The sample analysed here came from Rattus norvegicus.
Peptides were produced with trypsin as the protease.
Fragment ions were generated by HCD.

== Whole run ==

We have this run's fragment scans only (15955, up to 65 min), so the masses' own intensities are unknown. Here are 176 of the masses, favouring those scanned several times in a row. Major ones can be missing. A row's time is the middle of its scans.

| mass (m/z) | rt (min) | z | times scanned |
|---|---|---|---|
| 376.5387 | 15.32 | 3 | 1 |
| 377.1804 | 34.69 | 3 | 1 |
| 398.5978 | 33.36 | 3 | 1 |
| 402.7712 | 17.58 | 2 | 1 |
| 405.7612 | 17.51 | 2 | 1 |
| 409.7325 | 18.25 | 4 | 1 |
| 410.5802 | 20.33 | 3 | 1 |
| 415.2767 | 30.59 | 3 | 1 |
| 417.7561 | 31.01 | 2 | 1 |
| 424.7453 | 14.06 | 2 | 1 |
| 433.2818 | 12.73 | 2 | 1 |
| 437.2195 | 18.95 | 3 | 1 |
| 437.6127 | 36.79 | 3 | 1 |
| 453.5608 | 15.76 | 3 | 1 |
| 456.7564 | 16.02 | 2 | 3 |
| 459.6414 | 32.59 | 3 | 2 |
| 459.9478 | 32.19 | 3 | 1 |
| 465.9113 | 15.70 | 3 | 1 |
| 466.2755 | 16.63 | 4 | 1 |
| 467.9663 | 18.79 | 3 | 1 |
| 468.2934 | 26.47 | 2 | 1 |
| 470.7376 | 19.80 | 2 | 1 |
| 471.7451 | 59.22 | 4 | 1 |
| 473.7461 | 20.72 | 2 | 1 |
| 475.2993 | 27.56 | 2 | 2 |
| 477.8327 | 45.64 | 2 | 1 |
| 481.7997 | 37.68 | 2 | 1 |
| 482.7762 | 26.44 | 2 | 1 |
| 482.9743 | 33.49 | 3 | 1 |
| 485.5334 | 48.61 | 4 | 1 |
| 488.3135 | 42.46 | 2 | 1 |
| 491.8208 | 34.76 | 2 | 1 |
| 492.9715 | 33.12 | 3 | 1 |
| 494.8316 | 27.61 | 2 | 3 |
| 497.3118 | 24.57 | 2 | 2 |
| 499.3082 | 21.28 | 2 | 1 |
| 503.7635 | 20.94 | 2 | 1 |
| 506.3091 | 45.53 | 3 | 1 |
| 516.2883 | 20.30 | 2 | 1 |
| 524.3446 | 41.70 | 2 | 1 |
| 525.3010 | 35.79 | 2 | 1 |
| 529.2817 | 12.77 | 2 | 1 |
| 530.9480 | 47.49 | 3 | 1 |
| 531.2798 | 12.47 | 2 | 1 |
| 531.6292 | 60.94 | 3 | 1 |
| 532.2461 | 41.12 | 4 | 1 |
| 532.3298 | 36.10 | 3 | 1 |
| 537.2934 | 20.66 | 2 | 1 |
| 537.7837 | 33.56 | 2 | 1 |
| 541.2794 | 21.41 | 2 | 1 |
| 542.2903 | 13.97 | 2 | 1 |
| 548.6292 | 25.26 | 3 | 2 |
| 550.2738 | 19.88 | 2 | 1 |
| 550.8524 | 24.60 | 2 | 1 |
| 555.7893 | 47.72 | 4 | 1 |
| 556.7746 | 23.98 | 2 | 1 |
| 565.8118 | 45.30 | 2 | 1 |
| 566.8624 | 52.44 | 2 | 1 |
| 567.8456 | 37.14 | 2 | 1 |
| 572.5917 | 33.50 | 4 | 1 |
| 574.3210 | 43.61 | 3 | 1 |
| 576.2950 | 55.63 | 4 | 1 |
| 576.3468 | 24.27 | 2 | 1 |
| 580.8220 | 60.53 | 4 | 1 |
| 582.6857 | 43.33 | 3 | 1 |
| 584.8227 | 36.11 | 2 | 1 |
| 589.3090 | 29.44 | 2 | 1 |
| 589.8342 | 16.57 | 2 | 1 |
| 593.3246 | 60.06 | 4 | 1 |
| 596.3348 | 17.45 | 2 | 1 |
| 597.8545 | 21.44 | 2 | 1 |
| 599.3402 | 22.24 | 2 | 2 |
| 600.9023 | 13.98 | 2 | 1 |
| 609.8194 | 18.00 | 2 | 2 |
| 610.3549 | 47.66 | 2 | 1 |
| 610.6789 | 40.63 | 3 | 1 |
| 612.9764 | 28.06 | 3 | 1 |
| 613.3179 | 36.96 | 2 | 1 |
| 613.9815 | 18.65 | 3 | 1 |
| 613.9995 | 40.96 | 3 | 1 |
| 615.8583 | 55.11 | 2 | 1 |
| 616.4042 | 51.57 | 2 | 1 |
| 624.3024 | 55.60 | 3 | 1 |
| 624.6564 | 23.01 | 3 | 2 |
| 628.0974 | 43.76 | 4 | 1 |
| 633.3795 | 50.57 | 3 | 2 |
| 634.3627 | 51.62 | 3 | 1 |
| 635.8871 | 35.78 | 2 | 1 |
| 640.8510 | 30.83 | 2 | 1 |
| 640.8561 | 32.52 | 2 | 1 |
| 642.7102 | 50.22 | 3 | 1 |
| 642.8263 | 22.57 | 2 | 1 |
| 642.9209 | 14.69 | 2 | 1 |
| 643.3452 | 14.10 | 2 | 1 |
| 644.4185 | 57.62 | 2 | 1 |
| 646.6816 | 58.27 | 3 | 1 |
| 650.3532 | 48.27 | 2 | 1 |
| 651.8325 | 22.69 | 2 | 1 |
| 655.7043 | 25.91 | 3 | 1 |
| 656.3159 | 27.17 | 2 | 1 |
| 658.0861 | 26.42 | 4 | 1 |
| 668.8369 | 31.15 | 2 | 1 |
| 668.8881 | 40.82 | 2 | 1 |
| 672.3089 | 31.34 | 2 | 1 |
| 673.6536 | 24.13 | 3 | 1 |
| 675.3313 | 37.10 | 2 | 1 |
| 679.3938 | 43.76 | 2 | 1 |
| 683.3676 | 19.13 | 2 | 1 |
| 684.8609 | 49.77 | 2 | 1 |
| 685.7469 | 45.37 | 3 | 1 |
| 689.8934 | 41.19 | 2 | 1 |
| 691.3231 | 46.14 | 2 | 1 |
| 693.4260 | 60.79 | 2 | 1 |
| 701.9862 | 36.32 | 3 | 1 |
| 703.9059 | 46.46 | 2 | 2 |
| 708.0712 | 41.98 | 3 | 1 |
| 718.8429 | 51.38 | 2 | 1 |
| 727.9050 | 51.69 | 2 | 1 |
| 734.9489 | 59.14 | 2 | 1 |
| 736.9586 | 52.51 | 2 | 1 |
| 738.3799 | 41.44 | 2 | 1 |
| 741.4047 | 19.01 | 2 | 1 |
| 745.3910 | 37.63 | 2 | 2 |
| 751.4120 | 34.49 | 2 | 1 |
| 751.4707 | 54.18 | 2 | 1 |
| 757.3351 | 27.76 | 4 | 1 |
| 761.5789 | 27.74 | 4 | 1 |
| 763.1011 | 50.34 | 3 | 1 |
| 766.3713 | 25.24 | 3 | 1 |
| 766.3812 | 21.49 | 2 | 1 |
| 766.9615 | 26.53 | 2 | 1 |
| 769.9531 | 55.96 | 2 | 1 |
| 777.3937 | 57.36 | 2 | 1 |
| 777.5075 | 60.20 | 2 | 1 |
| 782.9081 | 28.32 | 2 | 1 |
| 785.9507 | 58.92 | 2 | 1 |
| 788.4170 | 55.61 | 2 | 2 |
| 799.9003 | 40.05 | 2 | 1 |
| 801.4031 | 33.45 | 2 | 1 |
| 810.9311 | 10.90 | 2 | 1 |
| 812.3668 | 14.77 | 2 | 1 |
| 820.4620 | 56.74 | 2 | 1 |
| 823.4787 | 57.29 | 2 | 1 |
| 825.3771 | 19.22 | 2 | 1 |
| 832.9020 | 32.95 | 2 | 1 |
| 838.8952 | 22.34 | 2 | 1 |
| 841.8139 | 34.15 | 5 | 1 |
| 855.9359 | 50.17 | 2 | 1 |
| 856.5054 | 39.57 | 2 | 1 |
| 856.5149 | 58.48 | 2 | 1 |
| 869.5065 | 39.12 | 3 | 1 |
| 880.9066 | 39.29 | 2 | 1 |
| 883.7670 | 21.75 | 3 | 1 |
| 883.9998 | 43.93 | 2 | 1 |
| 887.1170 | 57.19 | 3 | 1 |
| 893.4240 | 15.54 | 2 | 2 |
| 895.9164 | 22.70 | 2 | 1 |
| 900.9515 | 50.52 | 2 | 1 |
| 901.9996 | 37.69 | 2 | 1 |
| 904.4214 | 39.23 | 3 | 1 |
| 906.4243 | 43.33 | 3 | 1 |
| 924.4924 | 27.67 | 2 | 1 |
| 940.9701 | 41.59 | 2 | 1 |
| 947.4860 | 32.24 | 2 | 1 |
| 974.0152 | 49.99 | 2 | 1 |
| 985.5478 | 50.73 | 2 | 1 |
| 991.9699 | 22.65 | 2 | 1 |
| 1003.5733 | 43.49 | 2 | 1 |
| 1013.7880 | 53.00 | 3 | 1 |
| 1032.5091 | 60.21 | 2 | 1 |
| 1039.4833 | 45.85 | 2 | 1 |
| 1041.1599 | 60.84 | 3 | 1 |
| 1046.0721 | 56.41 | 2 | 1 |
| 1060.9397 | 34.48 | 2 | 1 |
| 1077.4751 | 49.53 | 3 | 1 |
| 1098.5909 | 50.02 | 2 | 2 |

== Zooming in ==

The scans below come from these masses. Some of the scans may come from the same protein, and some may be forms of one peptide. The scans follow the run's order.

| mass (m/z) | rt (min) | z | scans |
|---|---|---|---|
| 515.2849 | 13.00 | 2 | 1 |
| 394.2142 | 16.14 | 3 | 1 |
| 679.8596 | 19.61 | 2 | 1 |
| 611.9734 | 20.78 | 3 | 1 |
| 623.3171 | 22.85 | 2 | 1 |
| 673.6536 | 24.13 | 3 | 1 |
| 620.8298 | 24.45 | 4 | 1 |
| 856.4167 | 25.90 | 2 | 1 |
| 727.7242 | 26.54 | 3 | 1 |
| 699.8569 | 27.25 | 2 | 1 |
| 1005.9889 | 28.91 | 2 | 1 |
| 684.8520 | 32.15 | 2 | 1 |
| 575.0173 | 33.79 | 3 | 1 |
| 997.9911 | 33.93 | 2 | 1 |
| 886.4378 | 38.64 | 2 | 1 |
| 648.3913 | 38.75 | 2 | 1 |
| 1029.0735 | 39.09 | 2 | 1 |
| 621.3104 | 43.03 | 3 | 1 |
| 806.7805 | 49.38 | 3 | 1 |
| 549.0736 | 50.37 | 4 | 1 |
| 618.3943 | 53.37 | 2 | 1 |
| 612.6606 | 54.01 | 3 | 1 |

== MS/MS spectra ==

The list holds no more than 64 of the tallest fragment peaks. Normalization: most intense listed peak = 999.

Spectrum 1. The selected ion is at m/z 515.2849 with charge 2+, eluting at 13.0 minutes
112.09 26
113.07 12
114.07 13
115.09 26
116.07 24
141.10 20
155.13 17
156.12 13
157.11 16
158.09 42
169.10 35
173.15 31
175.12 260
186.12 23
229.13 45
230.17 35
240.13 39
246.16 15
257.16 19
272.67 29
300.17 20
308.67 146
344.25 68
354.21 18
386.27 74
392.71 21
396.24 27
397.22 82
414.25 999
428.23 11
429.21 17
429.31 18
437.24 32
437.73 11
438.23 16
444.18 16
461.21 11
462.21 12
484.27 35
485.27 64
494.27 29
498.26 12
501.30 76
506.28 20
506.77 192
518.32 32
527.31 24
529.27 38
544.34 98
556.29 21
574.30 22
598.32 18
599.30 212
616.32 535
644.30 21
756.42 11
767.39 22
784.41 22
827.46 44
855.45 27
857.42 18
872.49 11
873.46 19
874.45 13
Putative peptide: [+229.1629]-RDDPAAR (prob. 0.98)
Source protein: KH domain-containing, RNA-binding, signal transduction-associated protein 1 (Khdrbs1, Q91V33)
Fragment assignments: 414.25 y(4), 616.32 b(3), 175.12 y(1), 599.30 b(3)-NH3, 506.77 precursor-NH3 2+, 397.22 y(4)-NH3, 501.30 b(2), 386.27 b(1), 229.13 y(2)-NH3, 827.46 a(6), 158.09 y(1)-NH3, 240.13 int. PAA, 529.27 y(5), 484.27 b(2)-NH3, 169.10 int. PA, 230.17 cleaved tag, 396.24 y(4)-H2O, 855.45 b(6), 112.09 immonium R-NH3, 784.41 b(5), 767.39 b(5)-NH3, 392.71 b(5) 2+, 644.30 y(6), 141.10 int. PA-CO, 300.17 y(3)-NH3, 506.28 precursor-H2O 2+, 598.32 b(3)-H2O, 157.11 y(1)-H2O, 246.16 y(2), 428.23 b(6) 2+, 756.42 a(5)

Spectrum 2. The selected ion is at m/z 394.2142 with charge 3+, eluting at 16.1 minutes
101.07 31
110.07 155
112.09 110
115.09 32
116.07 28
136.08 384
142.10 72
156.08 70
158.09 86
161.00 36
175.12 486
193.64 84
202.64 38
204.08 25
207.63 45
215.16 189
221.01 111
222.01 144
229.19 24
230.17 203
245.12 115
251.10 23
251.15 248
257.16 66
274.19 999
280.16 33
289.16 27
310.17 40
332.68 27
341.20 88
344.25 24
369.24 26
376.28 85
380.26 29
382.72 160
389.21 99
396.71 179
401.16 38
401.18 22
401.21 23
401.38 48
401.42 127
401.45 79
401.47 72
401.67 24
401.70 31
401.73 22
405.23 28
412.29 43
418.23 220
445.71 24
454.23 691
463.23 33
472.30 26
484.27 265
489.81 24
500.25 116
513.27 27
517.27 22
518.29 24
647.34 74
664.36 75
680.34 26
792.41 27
Putative peptide: [+229.1629]-RDYQDVR (prob. 0.99)
Source protein: Plasma membrane calcium-transporting ATPase 1 (Atp2b1, P11505)
Fragment assignments: 274.19 y(2), 454.23 b(5) 2+, 175.12 y(1), 136.08 immonium Y, 484.27 b(2)-NH3, 251.15 b(2) 2+, 230.17 cleaved tag, 396.71 b(4) 2+, 500.25 y(4)-NH3, 112.09 immonium R-NH3, 389.21 y(3), 158.09 y(1)-NH3, 193.64 b(1) 2+, 664.36 b(3), 647.34 b(3)-NH3, 257.16 y(2)-NH3, 101.07 immonium Q, 332.68 b(3) 2+, 792.41 b(4), 680.34 y(5), 445.71 b(5)-NH3 2+, 517.27 y(4)

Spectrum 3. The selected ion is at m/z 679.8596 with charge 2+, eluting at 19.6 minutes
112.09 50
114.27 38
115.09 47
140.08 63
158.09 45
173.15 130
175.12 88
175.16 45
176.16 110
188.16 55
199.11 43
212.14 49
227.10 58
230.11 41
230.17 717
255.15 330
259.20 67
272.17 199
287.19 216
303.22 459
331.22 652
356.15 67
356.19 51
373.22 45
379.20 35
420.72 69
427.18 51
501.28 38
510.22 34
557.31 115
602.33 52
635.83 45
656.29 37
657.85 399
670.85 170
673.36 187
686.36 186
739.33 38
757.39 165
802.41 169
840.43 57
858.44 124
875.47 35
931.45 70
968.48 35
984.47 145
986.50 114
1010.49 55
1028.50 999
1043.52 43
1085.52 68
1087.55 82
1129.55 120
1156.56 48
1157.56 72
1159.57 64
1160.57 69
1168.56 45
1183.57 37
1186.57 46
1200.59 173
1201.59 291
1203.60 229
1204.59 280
Putative peptide: [+229.1629]-TPEEATQTPR (prob. 0.99)
Source protein: Erythrocyte membrane protein band 4.1-like 2 (Epb41l2, A0ABK0LQ45)
Fragment assignments: 1028.50 y(9), 230.17 cleaved tag, 331.22 b(1), 303.22 a(1), 255.15 y(2)-NH3, 272.17 y(2), 673.36 y(6), 686.36 b(4), 670.85 precursor-H2O 2+, 802.41 y(7), 757.39 b(5), 858.44 b(6), 557.31 b(3), 986.50 b(7), 175.12 y(1), 1087.55 b(8), 931.45 y(8), 356.15 int. PEE, 227.10 int. PE, 840.43 b(6)-H2O, 1010.49 y(9)-H2O, 602.33 y(5), 356.19 y(3)-NH3, 427.18 int. PEEA, 112.09 immonium R-NH3, 158.09 y(1)-NH3, 373.22 y(3), 199.11 int. TP, 230.11 int. TQ, 501.28 y(4), 656.29 int. PEEATQ, 968.48 b(7)-H2O

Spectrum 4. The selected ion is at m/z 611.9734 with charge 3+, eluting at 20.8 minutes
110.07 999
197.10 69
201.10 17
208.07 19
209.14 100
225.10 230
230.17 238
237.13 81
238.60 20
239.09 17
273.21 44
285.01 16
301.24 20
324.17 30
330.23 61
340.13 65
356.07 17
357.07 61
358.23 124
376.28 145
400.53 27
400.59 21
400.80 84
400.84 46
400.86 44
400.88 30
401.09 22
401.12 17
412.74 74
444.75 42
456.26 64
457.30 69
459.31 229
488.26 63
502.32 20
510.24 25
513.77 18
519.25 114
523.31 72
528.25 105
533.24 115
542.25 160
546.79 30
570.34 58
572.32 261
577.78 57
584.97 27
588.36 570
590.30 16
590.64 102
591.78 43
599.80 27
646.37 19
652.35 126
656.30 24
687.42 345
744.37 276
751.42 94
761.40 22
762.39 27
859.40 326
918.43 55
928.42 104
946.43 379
Putative peptide: [+229.1629]-QVDGDN[+0.9840]SHVEM[+15.9949]K[+229.1629] (prob. 0.99)
Source protein: Transferrin receptor protein 1 (Tfrc, Q99376)
Fragment assignments: 110.07 immonium H, 588.36 y(3)-CH4SO, 946.43 b(7), 687.42 y(4)-CH4SO, 859.40 b(6), 744.37 b(5), 572.32 b(3), 230.17 cleaved tag, 225.10 int. SH, 459.31 y(2)-CH4SO, 542.25 b(8) 2+, 376.28 y(1), 652.35 y(3), 358.23 b(1), 533.24 b(8)-H2O 2+, 928.42 b(7)-H2O, 590.64 precursor-CH4SO 3+, 209.14 int. HV-CO, 751.42 y(4), 237.13 int. HV, 412.74 y(5)-CH4SO 2+, 523.31 y(2), 457.30 b(2), 197.10 int. SH-CO, 340.13 int. N[+0.9840]SH, 456.26 y(6)-CH4SO 2+, 488.26 y(6) 2+, 330.23 a(1), 591.78 b(9) 2+, 444.75 y(5) 2+, 324.17 int. SHV, 656.30 b(10) 2+

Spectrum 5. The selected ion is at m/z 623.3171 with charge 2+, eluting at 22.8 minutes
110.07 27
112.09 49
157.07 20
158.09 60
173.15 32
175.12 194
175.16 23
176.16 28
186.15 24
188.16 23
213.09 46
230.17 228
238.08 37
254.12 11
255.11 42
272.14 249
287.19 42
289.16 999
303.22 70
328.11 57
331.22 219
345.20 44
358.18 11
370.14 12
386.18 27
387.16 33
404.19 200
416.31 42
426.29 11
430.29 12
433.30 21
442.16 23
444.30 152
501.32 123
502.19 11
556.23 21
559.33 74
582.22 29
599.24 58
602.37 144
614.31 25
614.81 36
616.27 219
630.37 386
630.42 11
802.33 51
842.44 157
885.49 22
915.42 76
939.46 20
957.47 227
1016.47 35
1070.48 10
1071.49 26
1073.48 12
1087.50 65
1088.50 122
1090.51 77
Putative peptide: [+229.1629]-TLGEPDN[+0.9840]NR (prob. 0.99)
Source protein: Hydroxycarboxylic acid receptor 2 (Hcar2, Q80Z39)
Fragment assignments: 289.16 y(2), 630.37 b(4), 272.14 y(2)-NH3, 230.17 cleaved tag, 957.47 b(7), 331.22 b(1), 616.27 y(5), 404.19 y(3), 175.12 y(1), 842.44 b(6), 444.30 b(2), 602.37 a(4), 501.32 b(3), 915.42 y(8), 303.22 a(1), 158.09 y(1)-NH3, 599.24 y(5)-NH3, 328.11 int. PDN[+0.9840], 802.33 y(7), 112.09 immonium R-NH3, 213.09 int. PD, 416.31 a(2), 614.81 precursor-NH3 2+, 387.16 y(3)-NH3, 386.18 y(3)-H2O, 614.31 precursor-H2O 2+, 442.16 int. PDN[+0.9840]N, 939.46 b(7)-H2O, 502.19 y(4)-NH3, 426.29 b(2)-H2O

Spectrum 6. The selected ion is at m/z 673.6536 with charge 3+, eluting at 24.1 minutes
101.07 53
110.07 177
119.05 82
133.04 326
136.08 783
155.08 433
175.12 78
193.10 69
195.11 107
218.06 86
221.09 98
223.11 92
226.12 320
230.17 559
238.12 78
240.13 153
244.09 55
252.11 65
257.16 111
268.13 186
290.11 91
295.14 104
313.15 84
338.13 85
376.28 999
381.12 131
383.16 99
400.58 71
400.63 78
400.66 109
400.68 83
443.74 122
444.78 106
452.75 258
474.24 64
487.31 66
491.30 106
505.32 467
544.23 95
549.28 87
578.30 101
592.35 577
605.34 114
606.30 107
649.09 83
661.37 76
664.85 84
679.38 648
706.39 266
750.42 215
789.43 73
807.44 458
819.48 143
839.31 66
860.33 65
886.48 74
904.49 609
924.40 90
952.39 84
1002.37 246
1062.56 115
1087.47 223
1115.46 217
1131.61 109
Putative peptide: YGC[+57.0215]EGPSHGGLPGASSEK[+229.1629] (prob. 0.99)
Source protein: Nuclear factor NF-kappa-B p100 subunit (Nfkb2, A0A8I6G6F3)
Fragment assignments: 376.28 y(1), 136.08 immonium Y, 679.38 y(4), 904.49 y(7), 592.35 y(3), 230.17 cleaved tag, 505.32 y(2), 807.44 y(6), 155.08 int. GP, 133.04 immonium C(cam), 226.12 int. PGA, 452.75 y(7) 2+, 1002.37 b(10), 1087.47 a(11), 1115.46 b(11), 750.42 y(5), 110.07 immonium H, 381.12 b(3), 443.74 y(7)-H2O 2+, 221.09 b(2), 549.28 int. PSHGGL, 218.06 int. GC[+57.0215], 313.15 int. PGAS, 661.37 y(4)-H2O, 886.48 y(7)-H2O, 789.43 y(6)-H2O, 193.10 a(2), 487.31 y(2)-H2O, 252.11 int. HGG

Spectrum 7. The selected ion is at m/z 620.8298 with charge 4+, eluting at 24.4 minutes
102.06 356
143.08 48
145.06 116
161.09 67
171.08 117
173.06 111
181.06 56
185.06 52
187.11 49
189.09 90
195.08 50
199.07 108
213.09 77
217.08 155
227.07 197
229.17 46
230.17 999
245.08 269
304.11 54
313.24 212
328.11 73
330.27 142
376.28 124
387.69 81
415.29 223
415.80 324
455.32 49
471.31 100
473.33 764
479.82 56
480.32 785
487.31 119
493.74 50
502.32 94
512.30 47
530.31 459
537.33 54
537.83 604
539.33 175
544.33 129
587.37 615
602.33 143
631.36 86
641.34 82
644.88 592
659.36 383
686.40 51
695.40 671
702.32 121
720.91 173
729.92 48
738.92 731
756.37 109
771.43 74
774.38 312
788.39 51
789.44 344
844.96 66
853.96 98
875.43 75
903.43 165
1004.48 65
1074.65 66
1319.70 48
Putative peptide: DGK[+229.1629]EDETSTDVDEK[+229.1629]PK[+229.1629] (prob. 0.99)
Source protein: Monocarboxylate transporter 1 (Slc16a1, P53987)
Fragment assignments: 230.17 cleaved tag, 480.32 y(4) 2+, 473.33 y(2), 738.92 y(9) 2+, 695.40 y(8) 2+, 587.37 y(6) 2+, 537.83 y(5) 2+, 644.88 y(7) 2+, 530.31 b(3), 659.36 b(4), 102.06 immonium E, 789.44 y(10) 2+, 415.80 y(3) 2+, 774.38 b(5), 245.08 int. ED, 415.29 int. GK[+229.1629], 227.07 int. ED-H2O, 903.43 b(6), 217.08 int. TD, 602.33 int. K[+229.1629]ED, 544.33 int. GK[+229.1629]E, 376.28 y(1), 487.31 int. K[+229.1629]E, 171.08 int. TS-H2O, 145.06 a(2), 173.06 b(2), 756.37 b(5)-H2O, 199.07 int. TD-H2O, 471.31 y(4)-H2O 2+, 853.96 y(11) 2+, 502.32 a(3), 189.09 int. TS, 631.36 a(4), 641.34 b(4)-H2O, 387.69 b(5) 2+, 875.43 a(6), 161.09 int. TS-CO, 1074.65 y(5), 844.96 y(11)-H2O 2+, 1004.48 b(7), 304.11 int. STD, 686.40 y(8)-H2O 2+, 493.74 b(7)-H2O 2+, 455.32 y(2)-H2O, 729.92 y(9)-H2O 2+, 512.30 b(3)-H2O

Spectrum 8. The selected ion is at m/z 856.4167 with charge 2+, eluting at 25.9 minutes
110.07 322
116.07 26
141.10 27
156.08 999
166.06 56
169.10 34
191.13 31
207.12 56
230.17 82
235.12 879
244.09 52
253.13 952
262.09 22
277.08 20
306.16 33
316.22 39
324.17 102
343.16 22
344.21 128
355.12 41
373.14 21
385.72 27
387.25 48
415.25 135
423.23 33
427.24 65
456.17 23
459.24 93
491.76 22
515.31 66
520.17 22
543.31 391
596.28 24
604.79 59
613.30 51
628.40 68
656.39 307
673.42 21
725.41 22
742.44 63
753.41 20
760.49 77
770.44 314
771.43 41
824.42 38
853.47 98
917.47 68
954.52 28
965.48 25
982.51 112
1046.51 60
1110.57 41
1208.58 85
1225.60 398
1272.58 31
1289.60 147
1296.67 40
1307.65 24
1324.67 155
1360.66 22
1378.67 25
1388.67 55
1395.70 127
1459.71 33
Putative peptide: [+229.1629]-NAQLNM[+15.9949]EQDVAPH (prob. 0.99)
Source protein: Nicotinamide phosphoribosyltransferase (Nampt, Q80Z29)
Fragment assignments: 156.08 y(1), 253.13 y(2), 235.12 y(2)-H2O, 1225.60 b(9)-CH4SO, 543.31 b(3), 110.07 immonium H, 770.44 b(5), 656.39 b(4), 1324.67 b(10)-CH4SO, 1289.60 b(9), 415.25 b(2), 344.21 b(1), 1395.70 b(11)-CH4SO, 982.51 b(7)-CH4SO, 324.17 y(3), 853.47 b(6)-CH4SO, 230.17 cleaved tag, 628.40 a(4), 917.47 b(6), 515.31 a(3), 742.44 a(5), 1046.51 b(7), 1388.67 b(10), 244.09 int. QD, 387.25 a(2), 1110.57 b(8)-CH4SO, 355.12 int. EQD-H2O, 316.22 a(1), 824.42 precursor-CH4SO 2+, 169.10 int. AP, 1459.71 b(11), 423.23 y(4), 306.16 y(3)-H2O, 1272.58 b(9)-NH3, 141.10 int. AP-CO, 262.09 int. NM[+15.9949], 520.17 int. M[+15.9949]EQD, 343.16 int. QDV, 373.14 int. EQD, 753.41 b(5)-NH3, 277.08 int. M[+15.9949]E

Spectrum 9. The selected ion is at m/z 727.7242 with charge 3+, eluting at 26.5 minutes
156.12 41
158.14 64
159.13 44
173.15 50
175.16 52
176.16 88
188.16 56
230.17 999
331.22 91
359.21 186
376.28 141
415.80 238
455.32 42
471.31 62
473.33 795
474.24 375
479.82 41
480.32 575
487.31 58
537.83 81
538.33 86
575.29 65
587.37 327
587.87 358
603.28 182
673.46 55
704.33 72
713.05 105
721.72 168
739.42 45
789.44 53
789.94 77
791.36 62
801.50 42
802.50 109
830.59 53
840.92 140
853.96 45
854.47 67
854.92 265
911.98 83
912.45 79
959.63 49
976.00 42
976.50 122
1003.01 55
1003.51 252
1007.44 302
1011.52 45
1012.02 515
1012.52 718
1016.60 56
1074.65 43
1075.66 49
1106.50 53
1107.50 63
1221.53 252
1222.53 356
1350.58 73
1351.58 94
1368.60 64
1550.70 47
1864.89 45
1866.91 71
Putative peptide: [+229.1629]-EDETSTDVDEK[+229.1629]PK[+229.1629] picked at isotope +1 (prob. 0.99)
Source protein: Monocarboxylate transporter 1 (Slc16a1, P53987)
Fragment assignments: 230.17 cleaved tag, 473.33 y(2), 480.32 y(4) 2+, 474.24 b(2), 587.87 y(6) 2+ M+1, 1222.53 b(9) M+1, 587.37 y(6) 2+, 1007.44 b(7), 1221.53 b(9), 415.80 y(3) 2+, 359.21 b(1), 603.28 b(3), 721.72 precursor-NH3 3+, 376.28 y(1), 1351.58 b(10) M+1, 331.22 a(1), 538.33 y(5) 2+ M+1, 537.83 y(5) 2+, 789.94 y(10) 2+ M+1, 1350.58 b(10), 704.33 b(4), 854.47 y(11) 2+ M+1, 575.29 a(3), 1107.50 b(8) M+1, 471.31 y(4)-H2O 2+, 791.36 b(5), 487.31 int. EK[+229.1629], 789.44 y(10) 2+, 1106.50 b(8), 830.59 y(3), 959.63 y(4), 1075.66 y(5) M+1, 853.96 y(11) 2+, 1074.65 y(5), 455.32 y(2)-H2O

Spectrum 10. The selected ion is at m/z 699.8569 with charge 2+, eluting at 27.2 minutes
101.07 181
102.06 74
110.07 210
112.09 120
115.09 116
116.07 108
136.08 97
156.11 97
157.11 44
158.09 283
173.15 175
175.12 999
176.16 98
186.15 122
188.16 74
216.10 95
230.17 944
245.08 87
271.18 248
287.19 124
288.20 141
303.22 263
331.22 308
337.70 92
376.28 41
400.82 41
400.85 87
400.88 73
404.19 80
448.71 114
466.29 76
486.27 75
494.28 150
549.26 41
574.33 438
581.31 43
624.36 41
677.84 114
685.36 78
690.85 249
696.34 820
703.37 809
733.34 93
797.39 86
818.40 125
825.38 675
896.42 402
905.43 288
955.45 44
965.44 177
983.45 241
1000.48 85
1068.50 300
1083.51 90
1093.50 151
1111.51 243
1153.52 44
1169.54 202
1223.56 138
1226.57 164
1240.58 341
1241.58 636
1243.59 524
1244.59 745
Putative peptide: [+229.1629]-TYSDEASQLR (prob. 0.99)
Source protein: Rab11 family-interacting protein 5 (Rab11fip5, A0A0G2K1W1)
Fragment assignments: 175.12 y(1), 230.17 cleaved tag, 696.34 b(4), 703.37 y(6), 825.38 b(5), 574.33 y(5), 896.42 b(6), 331.22 b(1), 1068.50 y(9), 905.43 y(8), 158.09 y(1)-NH3, 303.22 a(1), 690.85 precursor-H2O 2+, 271.18 y(2)-NH3, 1111.51 b(8), 983.45 b(7), 101.07 immonium Q, 965.44 b(7)-H2O, 1093.50 b(8)-H2O, 494.28 b(2), 288.20 y(2), 818.40 y(7), 112.09 immonium R-NH3, 136.08 immonium Y, 216.10 int. SQ, 1083.51 a(8), 245.08 int. DE, 797.39 a(5), 685.36 y(6)-H2O, 466.29 a(2), 486.27 y(4)-NH3, 102.06 immonium E, 157.11 y(1)-H2O, 955.45 a(7), 581.31 b(3)

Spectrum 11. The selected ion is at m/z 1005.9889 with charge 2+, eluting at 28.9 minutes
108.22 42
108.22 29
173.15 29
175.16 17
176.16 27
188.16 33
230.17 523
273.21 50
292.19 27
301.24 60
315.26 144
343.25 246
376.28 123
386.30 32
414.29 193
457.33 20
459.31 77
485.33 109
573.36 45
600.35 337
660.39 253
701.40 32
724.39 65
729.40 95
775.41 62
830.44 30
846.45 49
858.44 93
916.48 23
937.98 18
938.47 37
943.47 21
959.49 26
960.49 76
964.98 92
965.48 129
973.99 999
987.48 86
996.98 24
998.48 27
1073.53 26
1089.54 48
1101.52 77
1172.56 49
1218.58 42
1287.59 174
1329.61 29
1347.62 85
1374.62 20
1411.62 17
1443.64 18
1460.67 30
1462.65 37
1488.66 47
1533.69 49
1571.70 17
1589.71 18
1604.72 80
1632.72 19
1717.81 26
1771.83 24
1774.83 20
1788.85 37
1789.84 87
Putative peptide: [+229.1629]-LAADEEENADSNM[+15.9949]K[+229.1629] (prob. 0.99)
Source protein: Transferrin receptor protein 1 (Tfrc, Q99376)
Fragment assignments: 973.99 precursor-CH4SO 2+, 230.17 cleaved tag, 600.35 b(4), 660.39 y(4)-CH4SO, 343.25 b(1), 414.29 b(2), 1287.59 b(10), 315.26 a(1), 376.28 y(1), 485.33 b(3), 729.40 b(5), 858.44 b(6), 987.48 b(7), 1347.62 y(10)-CH4SO, 1604.72 y(13)-CH4SO, 1101.52 b(8), 459.31 y(2)-CH4SO, 960.49 y(7)-CH4SO, 724.39 y(4), 775.41 y(5)-CH4SO, 846.45 y(6)-CH4SO, 1533.69 y(12)-CH4SO, 1172.56 b(9), 1089.54 y(8)-CH4SO, 1488.66 b(12), 573.36 y(3)-CH4SO, 1218.58 y(9)-CH4SO, 1462.65 y(11)-CH4SO, 386.30 a(2), 701.40 a(5), 830.44 a(6), 1460.67 a(12), 1073.53 a(8), 959.49 a(7), 996.98 precursor-H2O 2+, 1374.62 b(11), 457.33 a(3), 1571.70 b(13)-CH4SO, 1411.62 y(10)

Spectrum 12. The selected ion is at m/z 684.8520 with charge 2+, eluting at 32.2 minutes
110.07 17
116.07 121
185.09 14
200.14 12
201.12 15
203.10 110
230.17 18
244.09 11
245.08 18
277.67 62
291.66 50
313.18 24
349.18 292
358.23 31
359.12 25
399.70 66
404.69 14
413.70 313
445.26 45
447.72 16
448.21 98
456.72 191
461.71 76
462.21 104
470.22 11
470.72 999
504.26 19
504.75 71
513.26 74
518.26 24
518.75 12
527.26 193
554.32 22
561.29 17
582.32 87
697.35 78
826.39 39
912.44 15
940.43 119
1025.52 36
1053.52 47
Putative peptide: [+229.1629]-QSHDENLISP (prob. 0.99)
Source protein: Cytosolic Fe-S cluster assembly factor NUBP1 (Nubp1, Q5I0L4)
Fragment assignments: 470.72 b(6) 2+, 413.70 b(5) 2+, 527.26 b(7) 2+, 116.07 y(1), 940.43 b(6), 203.10 y(2), 462.21 b(6)-NH3 2+, 582.32 b(3), 697.35 b(4), 461.71 b(6)-H2O 2+, 1053.52 b(7), 445.26 b(2), 826.39 b(5), 1025.52 a(7), 358.23 b(1), 359.12 int. DEN, 518.26 b(7)-H2O 2+, 554.32 a(3), 230.17 cleaved tag, 245.08 int. DE, 110.07 immonium H, 201.12 int. IS, 912.44 a(6), 404.69 b(5)-H2O 2+, 185.09 y(2)-H2O, 518.75 b(7)-NH3 2+, 244.09 int. EN

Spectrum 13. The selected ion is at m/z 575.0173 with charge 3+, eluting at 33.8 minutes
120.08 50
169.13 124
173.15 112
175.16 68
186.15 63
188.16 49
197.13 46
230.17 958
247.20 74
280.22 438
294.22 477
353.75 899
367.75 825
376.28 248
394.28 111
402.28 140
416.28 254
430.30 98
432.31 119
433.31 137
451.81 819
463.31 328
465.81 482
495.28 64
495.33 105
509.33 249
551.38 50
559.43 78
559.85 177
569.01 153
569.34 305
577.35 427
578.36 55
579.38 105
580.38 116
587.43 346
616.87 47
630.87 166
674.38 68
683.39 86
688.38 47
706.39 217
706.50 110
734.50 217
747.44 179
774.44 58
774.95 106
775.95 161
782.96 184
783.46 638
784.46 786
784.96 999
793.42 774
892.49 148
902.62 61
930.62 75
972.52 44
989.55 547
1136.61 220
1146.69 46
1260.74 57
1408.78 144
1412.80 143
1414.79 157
Putative peptide: [+229.1629]-K[+229.1629]FPVSENSK[+229.1629] (prob. 0.99)
Source protein: Nicotinamide phosphoribosyltransferase (Nampt, Q80Z29)
Fragment assignments: 230.17 cleaved tag, 367.75 b(2) 2+, 793.42 y(5), 989.55 y(7), 465.81 b(4) 2+, 294.22 b(1) 2+, 577.35 y(3), 587.43 b(1), 463.31 y(2), 569.34 precursor-NH3 3+, 416.28 b(3) 2+, 509.33 b(5) 2+, 376.28 y(1), 1136.61 y(8), 706.39 y(4), 734.50 b(2), 630.87 b(7) 2+, 569.01 precursor-H2O 3+, 892.49 y(6), 169.13 int. PV-CO, 706.50 a(2), 559.43 a(1), 930.62 b(4), 674.38 b(8) 2+, 495.28 y(7) 2+, 902.62 a(4), 1260.74 b(7), 120.08 immonium F, 688.38 y(4)-H2O, 197.13 int. PV, 1146.69 b(6), 972.52 y(7)-NH3

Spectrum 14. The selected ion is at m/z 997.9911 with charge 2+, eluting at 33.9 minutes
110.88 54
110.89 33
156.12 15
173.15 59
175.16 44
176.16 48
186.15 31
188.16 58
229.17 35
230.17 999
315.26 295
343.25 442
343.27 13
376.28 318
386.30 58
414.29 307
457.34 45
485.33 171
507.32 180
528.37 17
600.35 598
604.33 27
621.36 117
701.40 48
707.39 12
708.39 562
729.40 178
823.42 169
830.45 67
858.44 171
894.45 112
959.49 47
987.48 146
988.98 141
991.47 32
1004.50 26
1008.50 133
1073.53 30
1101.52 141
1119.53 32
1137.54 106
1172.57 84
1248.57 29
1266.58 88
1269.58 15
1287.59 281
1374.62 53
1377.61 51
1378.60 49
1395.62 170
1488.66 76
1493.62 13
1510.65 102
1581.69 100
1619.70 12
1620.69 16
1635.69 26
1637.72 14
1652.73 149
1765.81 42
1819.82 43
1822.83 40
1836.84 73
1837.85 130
Relative to scan 11, this peptide measures about 16.00 Da lighter. The peaks in common include scan 11's b(6), b(7), b(8), b(9), b(10), b(11), b(12) and y(1). Shifted by that mass: that scan's y(4) to 708.39, y(10) to 1395.62.
Putative peptide: [+229.1629]-LAADEEENADSNMK[+229.1629] (prob. 0.99)
Source protein: Transferrin receptor protein 1 (Tfrc, Q99376)
Fragment assignments: 230.17 cleaved tag, 600.35 b(4), 708.39 y(4), 343.25 b(1), 376.28 y(1), 414.29 b(2), 315.26 a(1), 1287.59 b(10), 507.32 y(2), 729.40 b(5), 485.33 b(3), 858.44 b(6), 1395.62 y(10), 823.42 y(5), 1652.73 y(13), 987.48 b(7), 988.98 precursor-H2O 2+, 1101.52 b(8), 1008.50 y(7), 621.36 y(3), 894.45 y(6), 1137.54 y(8), 1510.65 y(11), 1581.69 y(12), 1266.58 y(9), 1172.57 b(9), 1488.66 b(12), 830.45 a(6), 386.30 a(2), 1374.62 b(11), 1377.61 y(10)-H2O, 1378.60 y(10)-NH3, 701.40 a(5), 959.49 a(7), 457.34 a(3), 1119.53 y(8)-H2O, 991.47 y(7)-NH3, 1073.53 a(8), 1248.57 y(9)-H2O, 604.33 y(3)-NH3, 1635.69 y(13)-NH3, 1620.69 b(13) M+1, 1269.58 b(10)-H2O, 1493.62 y(11)-NH3, 1619.70 b(13)

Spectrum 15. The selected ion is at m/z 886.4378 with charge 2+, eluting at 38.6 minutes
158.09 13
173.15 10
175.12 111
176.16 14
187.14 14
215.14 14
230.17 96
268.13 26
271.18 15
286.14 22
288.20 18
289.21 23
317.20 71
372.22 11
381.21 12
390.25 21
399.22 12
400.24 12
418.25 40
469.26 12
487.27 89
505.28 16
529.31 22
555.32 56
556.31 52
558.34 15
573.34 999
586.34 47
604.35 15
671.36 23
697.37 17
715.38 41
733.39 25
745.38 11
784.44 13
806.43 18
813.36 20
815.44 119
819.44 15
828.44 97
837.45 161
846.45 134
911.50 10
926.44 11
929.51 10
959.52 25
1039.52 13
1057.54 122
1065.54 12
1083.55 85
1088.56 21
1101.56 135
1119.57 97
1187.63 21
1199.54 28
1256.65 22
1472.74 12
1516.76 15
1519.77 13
Putative peptide: [+229.1629]-STS[+79.9663]VELTGDPSTIR (prob. 0.99)
Source protein: Hydroxycarboxylic acid receptor 2 (Hcar2, Q80Z39)
Fragment assignments: 573.34 y(5), 837.45 precursor-H3PO4 2+, 1101.56 b(9)-H3PO4, 175.12 y(1), 230.17 cleaved tag, 487.27 b(3)-H3PO4, 317.20 b(1), 555.32 y(5)-H2O, 556.31 y(5)-NH3, 586.34 b(4)-H3PO4, 715.38 b(5)-H3PO4, 418.25 b(2), 1199.54 b(9), 268.13 int. PST-H2O, 959.52 y(9), 289.21 a(1), 286.14 int. PST, 1256.65 y(12)-H3PO4, 1187.63 y(11), 1088.56 y(10), 390.25 a(2), 813.36 b(5), 288.20 y(2), 271.18 y(2)-NH3, 187.14 int. LT-CO, 215.14 int. LT, 158.09 y(1)-NH3, 399.22 int. PSTI, 400.24 b(2)-H2O, 372.22 y(3)-NH3, 745.38 y(7), 926.44 b(6), 929.51 b(7)-H3PO4

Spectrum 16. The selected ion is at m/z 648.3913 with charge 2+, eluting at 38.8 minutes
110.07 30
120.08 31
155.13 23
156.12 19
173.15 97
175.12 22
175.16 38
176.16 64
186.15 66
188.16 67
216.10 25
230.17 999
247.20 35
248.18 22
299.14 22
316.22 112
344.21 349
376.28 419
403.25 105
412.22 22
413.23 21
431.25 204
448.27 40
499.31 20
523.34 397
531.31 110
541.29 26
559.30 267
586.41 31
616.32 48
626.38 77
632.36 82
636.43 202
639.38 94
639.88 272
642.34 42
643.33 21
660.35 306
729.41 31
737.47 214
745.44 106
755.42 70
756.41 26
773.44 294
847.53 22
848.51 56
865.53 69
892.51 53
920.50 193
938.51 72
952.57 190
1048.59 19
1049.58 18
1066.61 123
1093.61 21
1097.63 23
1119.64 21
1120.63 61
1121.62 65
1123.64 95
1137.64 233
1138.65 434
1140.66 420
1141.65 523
Putative peptide: [+229.1629]-NSQTLFK[+229.1629] (prob. 0.99)
Source protein: Erythrocyte membrane protein band 4.1-like 2 (Epb41l2, A0ABK0LQ45)
Fragment assignments: 230.17 cleaved tag, 376.28 y(1), 523.34 y(2), 344.21 b(1), 660.35 b(4), 773.44 b(5), 639.88 precursor-NH3 2+, 559.30 b(3), 737.47 y(4), 431.25 b(2), 636.43 y(3), 920.50 b(6), 952.57 y(6), 316.22 a(1), 531.31 a(3), 745.44 a(5), 403.25 a(2), 639.38 precursor-H2O 2+, 632.36 a(4), 755.42 b(5)-H2O, 865.53 y(5), 848.51 y(5)-NH3, 892.51 a(6), 642.34 b(4)-H2O, 120.08 immonium F, 756.41 b(5)-NH3, 541.29 b(3)-H2O, 216.10 int. SQ, 847.53 y(5)-H2O, 643.33 b(4)-NH3, 413.23 b(2)-H2O

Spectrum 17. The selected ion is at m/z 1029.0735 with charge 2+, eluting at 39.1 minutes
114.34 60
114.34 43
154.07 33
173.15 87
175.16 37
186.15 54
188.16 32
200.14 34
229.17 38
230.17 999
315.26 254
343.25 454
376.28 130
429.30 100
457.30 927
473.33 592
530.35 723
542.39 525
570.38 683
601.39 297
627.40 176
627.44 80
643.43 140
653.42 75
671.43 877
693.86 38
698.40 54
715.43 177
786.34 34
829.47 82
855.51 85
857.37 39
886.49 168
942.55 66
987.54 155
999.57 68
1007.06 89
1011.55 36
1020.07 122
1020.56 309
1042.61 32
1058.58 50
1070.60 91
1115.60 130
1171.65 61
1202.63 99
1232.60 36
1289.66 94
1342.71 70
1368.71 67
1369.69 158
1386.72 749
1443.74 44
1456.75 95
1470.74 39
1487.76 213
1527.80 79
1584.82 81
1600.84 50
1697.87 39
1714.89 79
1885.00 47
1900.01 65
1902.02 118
Putative peptide: [+229.1629]-LNITPSSGATGNNAGPK[+229.1629] (prob. 0.99)
Source protein: Protein NDRG1 (Ndrg1, Q6JE36)
Fragment assignments: 230.17 cleaved tag, 457.30 b(2), 671.43 b(4), 1386.72 y(13), 530.35 y(3), 570.38 b(3), 473.33 y(2), 542.39 a(3), 343.25 b(1), 1020.56 precursor-NH3 2+, 601.39 y(4), 315.26 a(1), 1487.76 y(14), 715.43 y(5), 886.49 y(7), 1369.69 y(13)-NH3, 987.54 y(8), 643.43 a(4), 1115.60 y(10), 376.28 y(1), 1020.07 precursor-H2O 2+, 429.30 a(2), 1202.63 y(11), 1456.75 b(13), 1289.66 y(12), 1070.60 b(9), 855.51 b(6), 829.47 y(6), 1584.82 b(15), 1714.89 y(16), 1527.80 b(14), 653.42 b(4)-H2O, 1342.71 b(12), 999.57 b(8), 1368.71 y(13)-H2O, 942.55 b(7), 1171.65 b(10), 698.40 y(5)-NH3, 1058.58 y(9), 1600.84 y(15), 1470.74 y(14)-NH3, 1697.87 y(16)-NH3, 693.86 y(13) 2+, 1042.61 a(9)

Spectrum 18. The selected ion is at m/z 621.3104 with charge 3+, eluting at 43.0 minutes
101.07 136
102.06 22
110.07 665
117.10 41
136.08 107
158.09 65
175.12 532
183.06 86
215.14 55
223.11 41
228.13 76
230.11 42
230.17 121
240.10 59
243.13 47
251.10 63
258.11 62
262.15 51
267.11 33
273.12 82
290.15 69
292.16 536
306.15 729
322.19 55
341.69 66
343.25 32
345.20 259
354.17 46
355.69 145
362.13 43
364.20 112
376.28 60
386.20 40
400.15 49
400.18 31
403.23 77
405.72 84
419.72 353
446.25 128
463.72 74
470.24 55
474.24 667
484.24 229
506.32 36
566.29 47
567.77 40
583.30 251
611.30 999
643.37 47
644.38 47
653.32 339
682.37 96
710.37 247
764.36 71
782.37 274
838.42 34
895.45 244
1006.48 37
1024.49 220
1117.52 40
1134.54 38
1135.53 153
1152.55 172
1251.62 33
Putative peptide: [+229.1629]-DEHVQELESYIDR (prob. 0.99)
Source protein: Rab11 family-interacting protein 5 (Rab11fip5, A0A0G2K1W1)
Fragment assignments: 611.30 b(3), 306.15 b(3) 2+, 474.24 b(2), 110.07 immonium H, 175.12 y(1), 419.72 b(5) 2+, 653.32 y(5), 782.37 y(6), 345.20 b(1), 583.30 a(3), 710.37 b(4), 895.45 y(7), 484.24 b(6) 2+, 1024.49 y(8), 1152.55 y(9), 1135.53 y(9)-NH3, 355.69 b(4) 2+, 101.07 immonium Q, 446.25 a(2), 230.17 cleaved tag, 136.08 immonium Y, 682.37 a(4), 273.12 y(2)-NH3, 403.23 y(3), 228.13 int. VQ, 764.36 y(6)-H2O, 290.15 y(2), 158.09 y(1)-NH3, 251.10 int. SY, 258.11 int. QE, 240.10 int. QE-H2O, 215.14 int. EL-CO, 243.13 int. EL, 566.29 y(4), 230.11 int. QE-CO, 223.11 int. SY-CO, 386.20 y(3)-NH3, 567.77 y(9)-H2O 2+, 1134.54 y(9)-H2O, 1006.48 y(8)-H2O, 838.42 b(5), 267.11 int. EH, 1251.62 y(10), 102.06 immonium E

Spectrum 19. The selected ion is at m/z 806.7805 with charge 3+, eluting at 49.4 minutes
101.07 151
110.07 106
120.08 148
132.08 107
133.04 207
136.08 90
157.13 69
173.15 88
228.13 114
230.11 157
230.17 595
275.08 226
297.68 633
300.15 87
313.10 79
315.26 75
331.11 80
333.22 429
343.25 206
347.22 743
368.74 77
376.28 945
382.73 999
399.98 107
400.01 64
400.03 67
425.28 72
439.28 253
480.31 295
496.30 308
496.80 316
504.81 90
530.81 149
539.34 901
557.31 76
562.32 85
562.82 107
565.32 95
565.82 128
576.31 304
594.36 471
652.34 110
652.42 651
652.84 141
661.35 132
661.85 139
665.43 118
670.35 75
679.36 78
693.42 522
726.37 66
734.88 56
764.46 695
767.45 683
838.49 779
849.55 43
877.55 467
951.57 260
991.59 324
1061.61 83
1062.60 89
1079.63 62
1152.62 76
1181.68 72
Putative peptide: [+229.1629]-IHNVALNC[+57.0215]STQLADLYK[+229.1629] (prob. 0.99)
Source protein: SEC24 homolog D, COPII coat complex component (ENSRNOG00000070921, A0A8I6AII2)
Fragment assignments: 382.73 b(5) 2+, 376.28 y(1), 539.34 y(2), 838.49 y(5), 347.22 b(4) 2+, 764.46 b(5), 767.45 y(4), 652.42 y(3), 297.68 b(3) 2+, 230.17 cleaved tag, 693.42 b(4), 594.36 b(3), 877.55 b(6), 991.59 b(7), 496.80 b(7) 2+ M+1, 496.30 b(7) 2+, 576.31 b(8) 2+, 480.31 b(2), 951.57 y(6), 439.28 b(6) 2+, 275.08 int. NC[+57.0215], 133.04 immonium C(cam), 343.25 b(1), 230.11 int. TQ, 101.07 immonium Q, 661.85 b(10)-H2O 2+ M+1, 661.35 b(10)-H2O 2+, 665.43 a(4), 228.13 int. LN, 110.07 immonium H, 136.08 immonium Y, 1062.60 y(7)-NH3, 300.15 int. LAD, 1061.61 y(7)-H2O, 315.26 a(1), 670.35 b(10) 2+, 1079.63 y(7), 849.55 a(6)

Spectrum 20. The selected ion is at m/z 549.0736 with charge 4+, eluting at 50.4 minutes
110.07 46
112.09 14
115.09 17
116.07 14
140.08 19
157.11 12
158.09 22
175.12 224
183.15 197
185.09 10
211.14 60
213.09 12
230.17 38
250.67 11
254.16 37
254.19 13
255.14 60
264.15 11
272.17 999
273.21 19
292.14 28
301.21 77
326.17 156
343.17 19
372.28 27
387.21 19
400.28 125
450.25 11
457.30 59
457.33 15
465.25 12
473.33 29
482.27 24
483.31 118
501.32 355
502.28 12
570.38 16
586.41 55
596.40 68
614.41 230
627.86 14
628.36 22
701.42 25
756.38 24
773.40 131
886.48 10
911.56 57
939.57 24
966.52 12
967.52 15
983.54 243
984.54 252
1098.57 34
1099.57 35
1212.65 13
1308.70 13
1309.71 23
Putative peptide: [+229.1629]-AVTIPLDPLPGHPLRDPR (prob. 0.90)
Source protein: Zinc finger CCCH-type containing 4 (Zc3h4, A0A8I6G746)
Fragment assignments: 272.17 y(2), 501.32 b(3), 614.41 b(4), 175.12 y(1), 183.15 int. IP-CO, 326.17 int. PLD, 400.28 b(2), 483.31 b(3)-H2O, 301.21 b(1), 596.40 b(4)-H2O, 211.14 int. IP, 255.14 y(2)-NH3, 586.41 a(4), 110.07 immonium H, 230.17 cleaved tag, 254.16 y(2)-H2O, 473.33 a(3), 292.14 int. PGH, 372.28 a(2), 482.27 int. PLRD, 939.57 b(7), 158.09 y(1)-NH3, 273.21 a(1), 112.09 immonium R-NH3, 627.86 y(11) 2+, 213.09 int. DP, 502.28 int. PLPGH, 157.11 y(1)-H2O, 185.09 int. DP-CO

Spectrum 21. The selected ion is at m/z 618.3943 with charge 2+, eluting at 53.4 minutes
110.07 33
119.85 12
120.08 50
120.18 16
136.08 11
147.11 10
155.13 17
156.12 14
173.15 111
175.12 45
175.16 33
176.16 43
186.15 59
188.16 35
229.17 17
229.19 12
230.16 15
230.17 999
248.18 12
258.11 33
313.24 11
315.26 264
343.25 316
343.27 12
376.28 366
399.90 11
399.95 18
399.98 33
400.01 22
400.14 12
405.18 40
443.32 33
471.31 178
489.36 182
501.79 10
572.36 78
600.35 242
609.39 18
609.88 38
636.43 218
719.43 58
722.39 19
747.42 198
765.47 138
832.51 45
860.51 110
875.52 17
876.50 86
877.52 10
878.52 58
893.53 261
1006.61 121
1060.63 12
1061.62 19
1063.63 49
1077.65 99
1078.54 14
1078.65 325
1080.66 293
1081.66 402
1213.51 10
Putative peptide: [+229.1629]-LAGEFLK[+229.1629] (prob. 0.95)
Source protein: Probable ATP-dependent RNA helicase DDX4 (Ddx4, Q64060)
Fragment assignments: 230.17 cleaved tag, 376.28 y(1), 343.25 b(1), 315.26 a(1), 893.53 y(6), 600.35 b(4), 636.43 y(3), 747.42 b(5), 489.36 y(2), 471.31 b(3), 765.47 y(4), 860.51 b(6), 876.50 y(6)-NH3, 572.36 a(4), 719.43 a(5), 120.08 immonium F, 832.51 a(6), 405.18 int. AGEF, 609.88 precursor-NH3 2+, 443.32 a(3), 258.11 int. AGE, 609.39 precursor-H2O 2+, 875.52 y(6)-H2O

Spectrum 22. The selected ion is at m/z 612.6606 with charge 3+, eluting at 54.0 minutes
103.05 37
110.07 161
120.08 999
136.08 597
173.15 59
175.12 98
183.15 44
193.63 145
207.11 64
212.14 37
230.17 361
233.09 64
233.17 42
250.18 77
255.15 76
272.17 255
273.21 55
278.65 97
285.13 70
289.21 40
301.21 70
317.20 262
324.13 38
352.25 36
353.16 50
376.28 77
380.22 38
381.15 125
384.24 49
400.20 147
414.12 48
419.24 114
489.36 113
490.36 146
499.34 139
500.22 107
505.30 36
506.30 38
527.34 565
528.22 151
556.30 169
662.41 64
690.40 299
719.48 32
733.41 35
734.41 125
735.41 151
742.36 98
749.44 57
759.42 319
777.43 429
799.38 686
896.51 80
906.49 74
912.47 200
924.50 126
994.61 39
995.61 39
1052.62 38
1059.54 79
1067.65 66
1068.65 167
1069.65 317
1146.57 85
Putative peptide: [+229.1629]-SPIYSFIGGEHFPR (prob. 0.99)
Source protein: Tyrosine-protein phosphatase non-receptor type substrate 1 (Sirpa, P97710)
Fragment assignments: 120.08 immonium F, 799.38 y(7), 136.08 immonium Y, 527.34 b(3), 777.43 b(5), 230.17 cleaved tag, 759.42 b(5)-H2O, 690.40 b(4), 317.20 b(1), 272.17 y(2), 912.47 y(8), 556.30 y(4), 110.07 immonium H, 400.20 y(7) 2+, 499.34 a(3), 924.50 b(6), 381.15 int. GGEH, 419.24 y(3), 175.12 y(1), 742.36 y(6), 278.65 y(4) 2+, 1146.57 y(10), 896.51 a(6), 1059.54 y(9), 255.15 y(2)-NH3, 906.49 b(6)-H2O, 285.13 int. HF, 662.41 a(4), 749.44 a(5), 289.21 a(1), 324.13 int. GEH

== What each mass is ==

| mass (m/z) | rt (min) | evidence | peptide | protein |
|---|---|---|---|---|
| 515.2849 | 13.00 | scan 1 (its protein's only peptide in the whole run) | [+229.1629]-RDDPAAR | Khdrbs1 (rests on one peptide) |
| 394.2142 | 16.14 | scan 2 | [+229.1629]-RDYQDVR | Atp2b1 |
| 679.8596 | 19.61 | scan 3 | [+229.1629]-TPEEATQTPR | Epb41l2 |
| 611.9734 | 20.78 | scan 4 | [+229.1629]-QVDGDN[+0.9840]SHVEM[+15.9949]K[+229.1629] | Tfrc |
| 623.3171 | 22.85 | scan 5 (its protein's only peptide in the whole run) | [+229.1629]-TLGEPDN[+0.9840]NR | Hcar2 (rests on one peptide) |
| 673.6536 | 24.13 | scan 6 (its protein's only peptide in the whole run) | YGC[+57.0215]EGPSHGGLPGASSEK[+229.1629] | Nfkb2 (rests on one peptide) |
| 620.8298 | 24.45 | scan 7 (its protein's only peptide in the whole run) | DGK[+229.1629]EDETSTDVDEK[+229.1629]PK[+229.1629] | Slc16a1 (rests on one peptide) |
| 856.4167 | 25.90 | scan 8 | [+229.1629]-NAQLNM[+15.9949]EQDVAPH | Nampt |
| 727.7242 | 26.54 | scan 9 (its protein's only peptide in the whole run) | [+229.1629]-EDETSTDVDEK[+229.1629]PK[+229.1629] picked at isotope +1 | Slc16a1 (rests on one peptide) |
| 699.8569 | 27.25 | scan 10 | [+229.1629]-TYSDEASQLR | Rab11fip5 |
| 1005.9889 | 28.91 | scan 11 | [+229.1629]-LAADEEENADSNM[+15.9949]K[+229.1629] | Tfrc |
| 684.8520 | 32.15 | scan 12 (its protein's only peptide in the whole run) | [+229.1629]-QSHDENLISP | Nubp1 (rests on one peptide) |
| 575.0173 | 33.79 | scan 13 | [+229.1629]-K[+229.1629]FPVSENSK[+229.1629] | Nampt |
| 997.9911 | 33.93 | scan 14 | [+229.1629]-LAADEEENADSNMK[+229.1629] | Tfrc |
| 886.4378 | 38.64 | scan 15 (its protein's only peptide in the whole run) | [+229.1629]-STS[+79.9663]VELTGDPSTIR | Hcar2 (rests on one peptide) |
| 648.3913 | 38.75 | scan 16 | [+229.1629]-NSQTLFK[+229.1629] | Epb41l2 |
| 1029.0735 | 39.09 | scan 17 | [+229.1629]-LNITPSSGATGNNAGPK[+229.1629] | Ndrg1 |
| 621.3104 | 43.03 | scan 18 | [+229.1629]-DEHVQELESYIDR | Rab11fip5 |
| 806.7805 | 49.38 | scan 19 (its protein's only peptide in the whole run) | [+229.1629]-IHNVALNC[+57.0215]STQLADLYK[+229.1629] | SEC24 homolog D, COPII coat complex component (A0A8I6AII2) (rests on one peptide) |
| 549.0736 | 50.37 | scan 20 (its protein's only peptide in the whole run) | [+229.1629]-AVTIPLDPLPGHPLRDPR | Zc3h4 (rests on one peptide) |
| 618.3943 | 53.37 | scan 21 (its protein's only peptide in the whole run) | [+229.1629]-LAGEFLK[+229.1629] | Ddx4 (rests on one peptide) |
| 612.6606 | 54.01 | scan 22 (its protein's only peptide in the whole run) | [+229.1629]-SPIYSFIGGEHFPR | Sirpa (rests on one peptide) |

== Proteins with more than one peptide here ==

- Scans 3 and 16: 2 peptides of Erythrocyte membrane protein band 4.1-like 2 (Epb41l2, A0ABK0LQ45). These scans cover residues 654-660 and 676-685 of its 1024 residues.
- Scans 4, 11 and 14: 2 peptides of Transferrin receptor protein 1 (Tfrc, Q99376). These scans cover residues 28-53 of its 761 residues.
- Scans 5 and 15: 2 peptides of Hydroxycarboxylic acid receptor 2 (Hcar2, Q80Z39). These scans cover residues 314-336 of its 360 residues.
- Scans 7 and 9: 2 peptides of Monocarboxylate transporter 1 (Slc16a1, P53987). These scans cover residues 453-468 of its 494 residues.
- Scans 8 and 13: 2 peptides of Nicotinamide phosphoribosyltransferase (Nampt, Q80Z29). These scans cover residues 331-339 and 479-491 of its 491 residues.
- Scans 10 and 18: 2 peptides of Rab11 family-interacting protein 5 (Rab11fip5, A0A0G2K1W1). These scans cover residues 305-314 and 1284-1296 of its 1317 residues.